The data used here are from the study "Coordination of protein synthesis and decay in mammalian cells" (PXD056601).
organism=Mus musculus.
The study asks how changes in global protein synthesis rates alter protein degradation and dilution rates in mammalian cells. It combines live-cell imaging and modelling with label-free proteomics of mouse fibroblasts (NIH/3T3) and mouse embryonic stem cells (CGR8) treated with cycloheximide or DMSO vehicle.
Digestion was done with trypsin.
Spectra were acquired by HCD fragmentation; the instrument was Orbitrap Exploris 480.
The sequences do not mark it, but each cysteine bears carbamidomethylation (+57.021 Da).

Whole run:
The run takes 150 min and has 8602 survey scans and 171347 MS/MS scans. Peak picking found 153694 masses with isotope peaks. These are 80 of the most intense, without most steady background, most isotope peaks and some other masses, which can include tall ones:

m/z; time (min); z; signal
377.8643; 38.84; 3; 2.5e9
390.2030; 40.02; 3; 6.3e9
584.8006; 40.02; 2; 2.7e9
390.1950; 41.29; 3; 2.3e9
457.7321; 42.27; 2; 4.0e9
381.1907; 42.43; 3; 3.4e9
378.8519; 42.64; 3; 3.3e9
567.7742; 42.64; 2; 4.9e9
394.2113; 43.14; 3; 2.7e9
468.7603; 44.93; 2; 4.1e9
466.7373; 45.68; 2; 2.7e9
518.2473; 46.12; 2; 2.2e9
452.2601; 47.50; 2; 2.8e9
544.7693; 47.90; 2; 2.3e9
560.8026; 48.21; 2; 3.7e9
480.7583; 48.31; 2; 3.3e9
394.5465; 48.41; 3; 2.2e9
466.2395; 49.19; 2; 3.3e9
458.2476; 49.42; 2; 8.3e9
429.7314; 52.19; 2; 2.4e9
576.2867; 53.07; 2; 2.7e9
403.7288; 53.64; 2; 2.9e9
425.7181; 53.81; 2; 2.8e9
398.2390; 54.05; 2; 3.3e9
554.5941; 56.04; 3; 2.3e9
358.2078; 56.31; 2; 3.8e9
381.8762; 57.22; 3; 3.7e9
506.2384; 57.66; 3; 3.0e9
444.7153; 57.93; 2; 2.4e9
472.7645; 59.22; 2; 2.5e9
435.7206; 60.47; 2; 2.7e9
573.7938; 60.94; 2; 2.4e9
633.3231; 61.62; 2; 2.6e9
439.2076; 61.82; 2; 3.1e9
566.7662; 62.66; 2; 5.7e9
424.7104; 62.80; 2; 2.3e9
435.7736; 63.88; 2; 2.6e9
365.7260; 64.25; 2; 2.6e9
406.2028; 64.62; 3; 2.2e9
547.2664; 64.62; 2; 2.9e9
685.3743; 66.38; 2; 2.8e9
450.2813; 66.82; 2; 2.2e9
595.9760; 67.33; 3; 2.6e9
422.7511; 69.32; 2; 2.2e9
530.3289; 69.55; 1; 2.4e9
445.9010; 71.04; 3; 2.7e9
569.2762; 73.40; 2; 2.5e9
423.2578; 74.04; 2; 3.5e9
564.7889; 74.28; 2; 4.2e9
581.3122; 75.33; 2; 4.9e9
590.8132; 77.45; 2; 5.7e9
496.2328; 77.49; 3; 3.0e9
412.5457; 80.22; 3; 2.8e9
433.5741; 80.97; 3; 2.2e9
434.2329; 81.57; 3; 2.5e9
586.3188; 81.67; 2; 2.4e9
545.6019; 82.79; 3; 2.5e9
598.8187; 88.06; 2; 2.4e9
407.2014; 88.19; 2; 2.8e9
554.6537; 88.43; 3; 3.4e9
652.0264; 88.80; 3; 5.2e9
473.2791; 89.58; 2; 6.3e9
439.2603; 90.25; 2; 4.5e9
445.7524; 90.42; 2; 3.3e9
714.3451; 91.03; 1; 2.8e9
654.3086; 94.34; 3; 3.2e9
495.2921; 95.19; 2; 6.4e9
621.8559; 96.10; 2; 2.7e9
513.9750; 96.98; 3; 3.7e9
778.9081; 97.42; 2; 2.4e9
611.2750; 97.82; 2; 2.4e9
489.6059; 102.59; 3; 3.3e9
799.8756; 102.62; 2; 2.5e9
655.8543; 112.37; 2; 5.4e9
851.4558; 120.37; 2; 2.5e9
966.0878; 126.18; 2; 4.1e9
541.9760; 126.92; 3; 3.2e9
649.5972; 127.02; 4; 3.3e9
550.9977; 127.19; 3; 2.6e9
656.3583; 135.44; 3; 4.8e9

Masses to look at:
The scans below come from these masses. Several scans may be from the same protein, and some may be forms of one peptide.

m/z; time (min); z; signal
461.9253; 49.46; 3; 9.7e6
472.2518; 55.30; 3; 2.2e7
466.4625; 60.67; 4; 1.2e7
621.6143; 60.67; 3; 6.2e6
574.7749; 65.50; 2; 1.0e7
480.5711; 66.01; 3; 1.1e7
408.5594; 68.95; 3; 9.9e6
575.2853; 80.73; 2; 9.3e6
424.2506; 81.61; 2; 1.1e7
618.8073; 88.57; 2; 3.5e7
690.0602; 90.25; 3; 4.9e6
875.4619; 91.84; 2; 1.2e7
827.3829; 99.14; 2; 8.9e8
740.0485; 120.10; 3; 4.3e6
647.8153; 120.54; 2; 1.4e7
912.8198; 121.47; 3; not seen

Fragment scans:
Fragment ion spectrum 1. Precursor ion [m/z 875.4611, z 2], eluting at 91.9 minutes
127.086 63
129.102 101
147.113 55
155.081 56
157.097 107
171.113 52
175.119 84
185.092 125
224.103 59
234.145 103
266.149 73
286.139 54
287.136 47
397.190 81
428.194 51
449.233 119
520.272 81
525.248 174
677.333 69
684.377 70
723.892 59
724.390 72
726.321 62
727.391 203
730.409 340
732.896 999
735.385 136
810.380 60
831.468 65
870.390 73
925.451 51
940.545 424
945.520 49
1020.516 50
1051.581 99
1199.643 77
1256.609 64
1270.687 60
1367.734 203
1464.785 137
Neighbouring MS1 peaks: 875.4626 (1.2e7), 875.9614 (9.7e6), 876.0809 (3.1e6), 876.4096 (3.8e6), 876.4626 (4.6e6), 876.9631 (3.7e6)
Peptide call: SPTPPAMQPLPLASQSK
Certainty: confident, 99%
Alternative assignments: none close
Protein: Ras association (RalGDS/AF-6) and pleckstrin homology domains 1 (Raph1, F2Z3U3)
Assigned peaks: 147.113 (y1); 234.145 (y2); 449.233 (y4); 520.272 (y5); 730.409 (y7); 940.545 (y9); 1199.643 (y11); 1270.687 (y12); 1367.734 (y13); 1464.785 (y14); 732.896 (y14++); 185.092 (b2); 286.139 (b3); 810.380 (b8); 1020.516 (b10); 129.102 (y1-H2O); 1051.581 (y10-NH3); 723.892 (y14-H2O++); 724.390 (y14-NH3++); 157.097 (a2); 266.149 (internal-PPA); 287.136 (internal-ASQ); 397.190 (internal-PPAM); 428.194 (internal-PAMQ); 525.248 (internal-PPAMQ)

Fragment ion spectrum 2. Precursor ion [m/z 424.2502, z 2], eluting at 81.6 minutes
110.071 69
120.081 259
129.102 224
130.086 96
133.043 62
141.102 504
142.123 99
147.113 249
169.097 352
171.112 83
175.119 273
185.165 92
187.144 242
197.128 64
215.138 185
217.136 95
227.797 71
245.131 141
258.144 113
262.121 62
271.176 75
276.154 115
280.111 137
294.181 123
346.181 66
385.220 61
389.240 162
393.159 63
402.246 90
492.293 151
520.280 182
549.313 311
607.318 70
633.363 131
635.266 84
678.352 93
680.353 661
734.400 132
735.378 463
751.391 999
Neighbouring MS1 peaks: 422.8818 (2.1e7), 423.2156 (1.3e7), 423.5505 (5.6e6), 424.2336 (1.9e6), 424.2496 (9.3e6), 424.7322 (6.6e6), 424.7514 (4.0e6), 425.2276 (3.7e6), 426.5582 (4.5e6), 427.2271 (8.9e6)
Peptide call: LTIMLEK
Certainty: confident, 99%
Alternative assignments: none close
Protein: 3'-5' exoribonuclease 1 (Eri1, Q7TMF2)
Assigned peaks: 147.113 (y1); 276.154 (y2); 389.240 (y3); 520.280 (y4); 633.363 (y5); 215.138 (b2); 129.102 (y1-H2O); 130.086 (y1-NH3); 258.144 (y2-H2O); 197.128 (b2-H2O); 187.144 (a2); 346.181 (internal-TIM)

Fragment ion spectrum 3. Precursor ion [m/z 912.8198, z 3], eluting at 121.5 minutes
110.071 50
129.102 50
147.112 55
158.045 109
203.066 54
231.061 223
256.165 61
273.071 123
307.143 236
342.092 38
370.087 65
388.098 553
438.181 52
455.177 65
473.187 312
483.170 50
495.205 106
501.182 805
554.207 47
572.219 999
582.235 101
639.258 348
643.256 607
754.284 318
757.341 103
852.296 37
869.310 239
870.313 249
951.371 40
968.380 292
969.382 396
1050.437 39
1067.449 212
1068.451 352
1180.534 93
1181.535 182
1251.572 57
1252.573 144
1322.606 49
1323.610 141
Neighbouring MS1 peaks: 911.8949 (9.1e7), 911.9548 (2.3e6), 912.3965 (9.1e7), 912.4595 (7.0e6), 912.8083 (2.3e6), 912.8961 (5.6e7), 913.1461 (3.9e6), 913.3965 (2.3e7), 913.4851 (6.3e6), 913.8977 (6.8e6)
Peptide call: unidentified

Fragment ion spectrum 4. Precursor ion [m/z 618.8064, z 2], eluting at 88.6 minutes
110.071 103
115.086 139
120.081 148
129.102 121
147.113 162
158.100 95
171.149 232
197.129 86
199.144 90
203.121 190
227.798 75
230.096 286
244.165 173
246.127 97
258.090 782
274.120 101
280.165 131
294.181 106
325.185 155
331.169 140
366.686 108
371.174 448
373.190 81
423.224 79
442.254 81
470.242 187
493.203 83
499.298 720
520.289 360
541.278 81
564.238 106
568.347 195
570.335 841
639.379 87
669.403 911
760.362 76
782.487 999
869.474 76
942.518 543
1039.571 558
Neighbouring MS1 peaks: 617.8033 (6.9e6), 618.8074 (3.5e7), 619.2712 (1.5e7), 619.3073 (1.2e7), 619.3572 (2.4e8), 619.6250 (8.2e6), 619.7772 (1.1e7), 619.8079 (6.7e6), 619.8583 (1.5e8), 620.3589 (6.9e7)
Peptide call: unassigned
A peptide near this m/z would explain some peaks: VVPCLVAPVAGR, charge 2, m/z 619.36; its peaks: 199.144 (b2); 499.298 (y5); 570.335 (y6); 669.403 (y7); 782.487 (y8); 942.518 (y9); 1039.571 (y10)

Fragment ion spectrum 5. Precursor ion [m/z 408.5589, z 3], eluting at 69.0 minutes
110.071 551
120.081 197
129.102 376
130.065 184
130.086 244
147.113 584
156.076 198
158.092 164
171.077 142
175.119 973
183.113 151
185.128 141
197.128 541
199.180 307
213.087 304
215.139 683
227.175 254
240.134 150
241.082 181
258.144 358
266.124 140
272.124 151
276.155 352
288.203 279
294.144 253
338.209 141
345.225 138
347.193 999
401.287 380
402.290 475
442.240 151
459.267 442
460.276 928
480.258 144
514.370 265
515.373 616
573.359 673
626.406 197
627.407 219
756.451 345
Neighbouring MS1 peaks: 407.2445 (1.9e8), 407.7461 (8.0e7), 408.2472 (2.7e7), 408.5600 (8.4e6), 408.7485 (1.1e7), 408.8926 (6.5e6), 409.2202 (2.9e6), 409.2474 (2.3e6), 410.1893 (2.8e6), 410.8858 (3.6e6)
Peptide call: TLHQWVNGIR
Certainty: confident, 99%
Alternative assignments: none close
Protein: Ras association (RalGDS/AF-6) and pleckstrin homology domains 1 (Raph1, F2Z3U3)
Assigned peaks: 175.119 (y1); 288.203 (y2); 345.225 (y3); 459.267 (y4); 215.139 (b2); 480.258 (b4); 158.092 (y1-NH3); 442.240 (y4-NH3); 197.128 (b2-H2O); 110.071 (imm H)

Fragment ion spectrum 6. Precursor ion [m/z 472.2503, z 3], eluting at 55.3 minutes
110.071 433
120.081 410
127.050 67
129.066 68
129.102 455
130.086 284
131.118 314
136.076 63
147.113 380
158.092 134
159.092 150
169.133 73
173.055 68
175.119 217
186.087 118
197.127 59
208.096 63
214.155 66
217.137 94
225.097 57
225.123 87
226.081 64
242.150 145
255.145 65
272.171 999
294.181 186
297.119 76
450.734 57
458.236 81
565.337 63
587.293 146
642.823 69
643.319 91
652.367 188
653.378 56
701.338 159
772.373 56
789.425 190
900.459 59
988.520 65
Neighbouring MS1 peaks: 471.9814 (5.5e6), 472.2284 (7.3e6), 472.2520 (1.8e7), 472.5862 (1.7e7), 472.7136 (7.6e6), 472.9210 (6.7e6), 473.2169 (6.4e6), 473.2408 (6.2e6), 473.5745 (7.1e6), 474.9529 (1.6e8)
Peptide call: LQNAAQHSGTLFK
Certainty: confident, 99%
Alternative assignments: none close
Protein: Ras association (RalGDS/AF-6) and pleckstrin homology domains 1 (Raph1, F2Z3U3)
Assigned peaks: 147.113 (y1); 294.181 (y2); 565.337 (y5); 652.367 (y6); 789.425 (y7); 988.520 (y9); 242.150 (b2); 129.102 (y1-H2O); 130.086 (y1-NH3); 900.459 (y8-NH3); 450.734 (y8-NH3++); 642.823 (y12-NH3++); 225.123 (b2-NH3); 214.155 (a2); 158.092 (internal-NA-CO); 186.087 (internal-NA); 225.097 (internal-HS); 110.071 (imm H); 120.081 (imm F); 643.319 (y12-NH3++ isotope)

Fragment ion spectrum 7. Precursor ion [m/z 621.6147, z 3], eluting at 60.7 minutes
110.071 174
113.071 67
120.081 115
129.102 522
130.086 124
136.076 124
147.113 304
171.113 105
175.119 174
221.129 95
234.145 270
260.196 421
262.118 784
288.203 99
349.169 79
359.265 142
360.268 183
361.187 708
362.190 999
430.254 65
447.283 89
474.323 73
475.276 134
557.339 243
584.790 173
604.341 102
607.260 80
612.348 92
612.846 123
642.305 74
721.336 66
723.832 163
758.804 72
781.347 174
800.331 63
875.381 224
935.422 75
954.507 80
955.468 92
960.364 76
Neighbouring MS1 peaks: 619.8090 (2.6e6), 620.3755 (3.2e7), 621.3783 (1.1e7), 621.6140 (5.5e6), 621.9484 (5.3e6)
Peptide call: LGMDYDGRPHSGLDDSK
Certainty: confident, 99%
Alternative assignments: none close
Protein: 3'-5' exoribonuclease 1 (Eri1, Q7TMF2)
Assigned peaks: 147.113 (y1); 234.145 (y2); 349.169 (y3); 721.336 (y7); 584.790 (y11++); 642.305 (y12++); 723.832 (y13++); 781.347 (y14++); 875.381 (y16++); 171.113 (b2); 129.102 (y1-H2O); 130.086 (y1-NH3); 110.071 (imm H); 136.076 (imm Y)

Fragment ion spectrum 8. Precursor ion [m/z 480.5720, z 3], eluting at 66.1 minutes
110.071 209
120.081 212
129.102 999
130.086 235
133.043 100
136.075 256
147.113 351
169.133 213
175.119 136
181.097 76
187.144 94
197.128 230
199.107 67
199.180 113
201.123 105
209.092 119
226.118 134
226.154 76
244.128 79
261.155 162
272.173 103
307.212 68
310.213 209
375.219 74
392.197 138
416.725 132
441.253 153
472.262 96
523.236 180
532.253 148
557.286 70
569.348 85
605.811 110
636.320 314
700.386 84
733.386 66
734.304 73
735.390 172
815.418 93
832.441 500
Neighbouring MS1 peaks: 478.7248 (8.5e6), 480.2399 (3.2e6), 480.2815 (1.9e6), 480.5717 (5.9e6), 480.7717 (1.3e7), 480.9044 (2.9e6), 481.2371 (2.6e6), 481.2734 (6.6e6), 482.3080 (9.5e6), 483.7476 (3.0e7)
Peptide call: YKAPTDCCLALK
Certainty: tentative, 60%
Alternative assignments: something unlisted, tentative, 40%
Protein: Ras association (RalGDS/AF-6) and pleckstrin homology domains 1 (Raph1, F2Z3U3), if the peptide is right
Assigned peaks: 147.113 (y1); 129.102 (y1-H2O); 130.086 (y1-NH3); 133.043 (imm C(cam)); 136.075 (imm Y)

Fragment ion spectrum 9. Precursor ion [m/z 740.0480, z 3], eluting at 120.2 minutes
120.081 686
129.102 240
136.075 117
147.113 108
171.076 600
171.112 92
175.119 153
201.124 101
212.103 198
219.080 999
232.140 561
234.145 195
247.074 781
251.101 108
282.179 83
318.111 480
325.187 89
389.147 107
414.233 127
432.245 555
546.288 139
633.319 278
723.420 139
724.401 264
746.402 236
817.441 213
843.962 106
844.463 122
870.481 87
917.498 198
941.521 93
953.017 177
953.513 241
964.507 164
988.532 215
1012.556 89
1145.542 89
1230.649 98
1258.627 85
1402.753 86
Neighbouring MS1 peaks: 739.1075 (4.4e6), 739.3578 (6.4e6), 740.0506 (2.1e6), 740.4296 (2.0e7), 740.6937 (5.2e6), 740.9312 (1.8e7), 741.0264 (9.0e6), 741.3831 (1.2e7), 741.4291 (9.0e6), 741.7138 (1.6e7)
Peptide call: not identified

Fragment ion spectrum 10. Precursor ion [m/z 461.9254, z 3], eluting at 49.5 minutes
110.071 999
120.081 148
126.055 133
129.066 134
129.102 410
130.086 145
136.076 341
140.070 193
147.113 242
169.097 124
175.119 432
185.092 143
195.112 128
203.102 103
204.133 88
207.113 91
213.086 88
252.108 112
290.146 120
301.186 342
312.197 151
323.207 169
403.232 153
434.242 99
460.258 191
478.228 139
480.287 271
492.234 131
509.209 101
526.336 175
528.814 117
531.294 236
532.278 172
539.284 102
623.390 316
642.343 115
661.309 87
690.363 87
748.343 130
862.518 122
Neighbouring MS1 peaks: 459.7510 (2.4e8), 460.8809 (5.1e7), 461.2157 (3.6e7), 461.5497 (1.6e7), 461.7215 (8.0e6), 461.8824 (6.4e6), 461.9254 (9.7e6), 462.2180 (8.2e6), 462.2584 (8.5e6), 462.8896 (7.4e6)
Peptide call: ETPPPPAAPPKPGK
Certainty: confident, 99%
Alternative assignments: none close
Protein: Ras association (RalGDS/AF-6) and pleckstrin homology domains 1 (Raph1, F2Z3U3)
Assigned peaks: 147.113 (y1); 204.133 (y2); 301.186 (y3); 526.336 (y5); 623.390 (y6); 312.197 (y6++); 862.518 (y9); 480.287 (y10++); 528.814 (y11++); 129.102 (y1-H2O); 130.086 (y1-NH3); 213.086 (b2-H2O); 203.102 (a2); 323.207 (internal-PPK); 434.242 (internal-PPPAA); 460.258 (internal-PPPPA); 531.294 (internal-PPPPAA)

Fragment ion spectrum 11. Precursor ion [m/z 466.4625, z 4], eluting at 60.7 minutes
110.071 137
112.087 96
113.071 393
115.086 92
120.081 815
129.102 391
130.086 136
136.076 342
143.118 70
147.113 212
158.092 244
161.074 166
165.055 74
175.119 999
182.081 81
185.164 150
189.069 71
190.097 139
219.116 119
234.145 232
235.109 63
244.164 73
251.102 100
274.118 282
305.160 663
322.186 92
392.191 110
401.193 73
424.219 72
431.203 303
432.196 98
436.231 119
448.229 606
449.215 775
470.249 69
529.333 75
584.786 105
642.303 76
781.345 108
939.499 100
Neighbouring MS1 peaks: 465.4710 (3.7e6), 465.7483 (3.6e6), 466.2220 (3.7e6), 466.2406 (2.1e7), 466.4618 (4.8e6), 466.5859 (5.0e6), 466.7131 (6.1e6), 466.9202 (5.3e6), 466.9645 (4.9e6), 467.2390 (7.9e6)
The same neutral mass as scan 7, at another charge and at about the same time. Shared peaks include that scan's y1, y2, y11++, y12++ and y14++.
Peptide call: LGMDYDGRPHSGLDDSK
Certainty: fairly confident, 90%
Alternative assignments: none close
Protein: 3'-5' exoribonuclease 1 (Eri1, Q7TMF2)
Assigned peaks: 147.113 (y1); 234.145 (y2); 584.786 (y11++); 642.303 (y12++); 781.345 (y14++); 129.102 (y1-H2O); 130.086 (y1-NH3); 143.118 (a2); 110.071 (imm H); 112.087 (imm R-NH3); 136.076 (imm Y)

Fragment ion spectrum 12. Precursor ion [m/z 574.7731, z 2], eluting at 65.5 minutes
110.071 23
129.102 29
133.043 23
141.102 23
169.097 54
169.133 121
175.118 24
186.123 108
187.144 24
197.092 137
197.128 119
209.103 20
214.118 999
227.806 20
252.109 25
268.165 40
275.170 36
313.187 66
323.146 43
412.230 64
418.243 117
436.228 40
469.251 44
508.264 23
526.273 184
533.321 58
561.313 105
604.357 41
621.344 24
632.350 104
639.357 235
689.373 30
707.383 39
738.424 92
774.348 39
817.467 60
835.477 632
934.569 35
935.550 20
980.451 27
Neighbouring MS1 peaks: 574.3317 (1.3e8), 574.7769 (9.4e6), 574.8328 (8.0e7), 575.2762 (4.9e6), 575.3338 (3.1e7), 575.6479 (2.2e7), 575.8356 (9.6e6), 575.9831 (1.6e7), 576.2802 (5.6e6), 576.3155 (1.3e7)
Peptide call: APTDCCLALK
Certainty: tentative, 60%
Alternative assignments: something unlisted, tentative, 40%
Protein: Ras association (RalGDS/AF-6) and pleckstrin homology domains 1 (Raph1, F2Z3U3), if the peptide is right
Assigned peaks: 604.357 (y5); 980.451 (y8); 169.097 (b2); 129.102 (y1-H2O); 141.102 (a2); 133.043 (imm C(cam))
Probably co-isolated: VNVPVIGGHAGK, charge 2, m/z 574.33; its peaks: 214.118 (b2); 275.170 (y3); 313.187 (b3); 412.230 (y4); 469.251 (y5); 526.273 (y6); 639.357 (y7); 738.424 (y8); 835.477 (y9)

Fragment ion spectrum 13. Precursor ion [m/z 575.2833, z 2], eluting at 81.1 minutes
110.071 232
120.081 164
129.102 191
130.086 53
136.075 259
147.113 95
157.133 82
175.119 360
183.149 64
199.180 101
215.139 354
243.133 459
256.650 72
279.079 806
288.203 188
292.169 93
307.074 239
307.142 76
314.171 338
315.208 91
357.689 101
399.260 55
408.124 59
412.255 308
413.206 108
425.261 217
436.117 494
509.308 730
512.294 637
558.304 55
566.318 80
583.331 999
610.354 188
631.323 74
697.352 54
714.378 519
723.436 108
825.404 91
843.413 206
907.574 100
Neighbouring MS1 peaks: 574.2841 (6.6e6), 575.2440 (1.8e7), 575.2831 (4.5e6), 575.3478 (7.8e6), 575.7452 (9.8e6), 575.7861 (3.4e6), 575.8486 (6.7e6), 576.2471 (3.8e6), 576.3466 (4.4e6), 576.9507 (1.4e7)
Peptide call: LEEFPNICK
Certainty: confident, 99%
Alternative assignments: none close
Protein: Lon protease homolog 2, peroxisomal (Lonp2, Q9DBN5)
Assigned peaks: 147.113 (y1); 307.142 (y2); 631.323 (y5); 243.133 (b2); 129.102 (y1-H2O); 130.086 (y1-NH3); 215.139 (a2); 120.081 (imm F)
Probably co-isolated: LEAIITPPPAK, charge 2, m/z 575.35; its peaks: 314.171 (b3); 412.255 (y4); 509.308 (y5); 610.354 (y6); 723.436 (y7)

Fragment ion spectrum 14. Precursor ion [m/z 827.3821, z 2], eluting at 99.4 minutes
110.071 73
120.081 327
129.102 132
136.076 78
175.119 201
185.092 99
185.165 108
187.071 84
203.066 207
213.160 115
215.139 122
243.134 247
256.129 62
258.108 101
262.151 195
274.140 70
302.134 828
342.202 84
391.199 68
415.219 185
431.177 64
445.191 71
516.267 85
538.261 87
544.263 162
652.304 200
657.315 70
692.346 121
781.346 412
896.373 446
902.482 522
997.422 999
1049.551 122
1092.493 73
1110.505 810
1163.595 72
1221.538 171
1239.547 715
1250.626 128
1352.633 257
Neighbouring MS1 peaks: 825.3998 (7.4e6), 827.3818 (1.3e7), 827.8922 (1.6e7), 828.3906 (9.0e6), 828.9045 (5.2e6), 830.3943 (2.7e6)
Peptide call: none found
A peptide near this m/z would explain some peaks: EGAFSNFPISEETVK, charge 2, m/z 827.90; its peaks: 187.071 (b2); 258.108 (b3); 692.346 (y6); 902.482 (y8); 1049.551 (y9); 1163.595 (y10); 1250.626 (y11)

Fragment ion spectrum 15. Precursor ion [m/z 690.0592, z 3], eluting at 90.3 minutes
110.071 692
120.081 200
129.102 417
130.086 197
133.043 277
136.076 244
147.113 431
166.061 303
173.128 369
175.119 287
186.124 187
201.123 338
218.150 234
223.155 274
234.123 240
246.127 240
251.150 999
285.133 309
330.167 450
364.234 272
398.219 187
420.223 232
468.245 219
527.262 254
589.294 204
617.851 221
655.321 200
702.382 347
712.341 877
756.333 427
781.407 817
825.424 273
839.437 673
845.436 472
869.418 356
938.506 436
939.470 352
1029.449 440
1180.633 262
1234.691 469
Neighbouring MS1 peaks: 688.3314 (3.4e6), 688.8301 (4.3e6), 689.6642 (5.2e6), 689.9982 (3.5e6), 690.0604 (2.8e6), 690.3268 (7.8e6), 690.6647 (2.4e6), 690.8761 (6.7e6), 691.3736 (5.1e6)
Peptide call: LHLSGVNLPGIHQQGIVSAK
Certainty: fairly confident, 90%
Alternative assignments: none close
Protein: Ras association (RalGDS/AF-6) and pleckstrin homology domains 1 (Raph1, F2Z3U3)
Assigned peaks: 147.113 (y1); 218.150 (y2); 1234.691 (y12); 617.851 (y12++); 251.150 (b2); 364.234 (b3); 129.102 (y1-H2O); 130.086 (y1-NH3); 201.123 (y2-NH3); 223.155 (a2); 110.071 (imm H)
Probably co-isolated: HFIEQGINVCLCQSYAK, charge 3, m/z 689.67; its peaks: 285.133 (b2); 398.219 (b3); 468.245 (y4); 527.262 (b4); 655.321 (b5); 712.341 (b6); 756.333 (y6); 825.424 (b7); 869.418 (y7); 939.470 (b8); 1029.449 (y8)

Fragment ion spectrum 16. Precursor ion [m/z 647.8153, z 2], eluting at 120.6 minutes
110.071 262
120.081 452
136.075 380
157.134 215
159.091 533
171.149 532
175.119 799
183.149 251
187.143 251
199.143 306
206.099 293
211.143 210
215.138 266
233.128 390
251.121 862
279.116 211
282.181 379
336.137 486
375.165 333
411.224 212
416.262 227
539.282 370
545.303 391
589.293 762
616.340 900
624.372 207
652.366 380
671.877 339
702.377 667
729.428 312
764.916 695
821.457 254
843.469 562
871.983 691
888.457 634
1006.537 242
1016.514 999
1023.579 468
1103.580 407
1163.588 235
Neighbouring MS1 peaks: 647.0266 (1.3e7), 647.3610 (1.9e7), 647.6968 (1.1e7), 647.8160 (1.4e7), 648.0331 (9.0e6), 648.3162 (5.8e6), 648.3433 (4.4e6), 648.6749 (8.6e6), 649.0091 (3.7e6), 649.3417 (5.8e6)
Peptide call: MFGAWLGELDR
Certainty: confident, 99%
Alternative assignments: none close
Protein: Ras association (RalGDS/AF-6) and pleckstrin homology domains 1 (Raph1, F2Z3U3)
Assigned peaks: 175.119 (y1); 589.293 (y5); 702.377 (y6); 888.457 (y7); 1016.514 (y9); 1163.588 (y10); 279.116 (b2); 336.137 (b3); 251.121 (a2); 120.081 (imm F); 159.091 (imm W)
Probably co-isolated: IAPLAEGALPYNLAELQR, charge 3, m/z 647.03; its peaks: 282.181 (b3); 416.262 (y3); 545.303 (y4); 616.340 (y5); 652.366 (b7); 729.428 (y6); 843.469 (y7); 1006.537 (y8); 1103.580 (y9)

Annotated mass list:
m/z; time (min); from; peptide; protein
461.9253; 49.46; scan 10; ETPPPPAAPPKPGK; Raph1
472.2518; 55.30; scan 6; LQNAAQHSGTLFK; Raph1
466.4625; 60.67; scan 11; LGMDYDGRPHSGLDDSK; Eri1
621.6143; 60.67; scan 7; LGMDYDGRPHSGLDDSK; Eri1
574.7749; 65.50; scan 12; APTDCCLALK (uncertain); Raph1, if the peptide is right
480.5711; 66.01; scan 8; YKAPTDCCLALK (uncertain); Raph1, if the peptide is right
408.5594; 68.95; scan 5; TLHQWVNGIR; Raph1
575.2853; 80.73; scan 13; LEEFPNICK; Lonp2
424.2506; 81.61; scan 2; LTIMLEK; Eri1
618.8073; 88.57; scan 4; unlabelled; -
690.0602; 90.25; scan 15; LHLSGVNLPGIHQQGIVSAK; Raph1
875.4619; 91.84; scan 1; SPTPPAMQPLPLASQSK; Raph1
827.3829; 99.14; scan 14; unlabelled; -
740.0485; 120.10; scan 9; unlabelled; -
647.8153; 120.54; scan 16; MFGAWLGELDR; Raph1
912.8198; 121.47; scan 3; unlabelled; -

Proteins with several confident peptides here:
- Scans 1, 5, 6, 10, 15 and 16: 6 peptides of Ras association (RalGDS/AF-6) and pleckstrin homology domains 1 (Raph1, F2Z3U3). These scans cover residues 27-37, 493-502, 674-703 and 1031-1064 of its 1266 residues. Scans 8 and 12 may belong here too.
- Scans 2, 7 and 11: 2 peptides of 3'-5' exoribonuclease 1 (Eri1, Q7TMF2). These scans cover residues 273-296 of its 345 residues.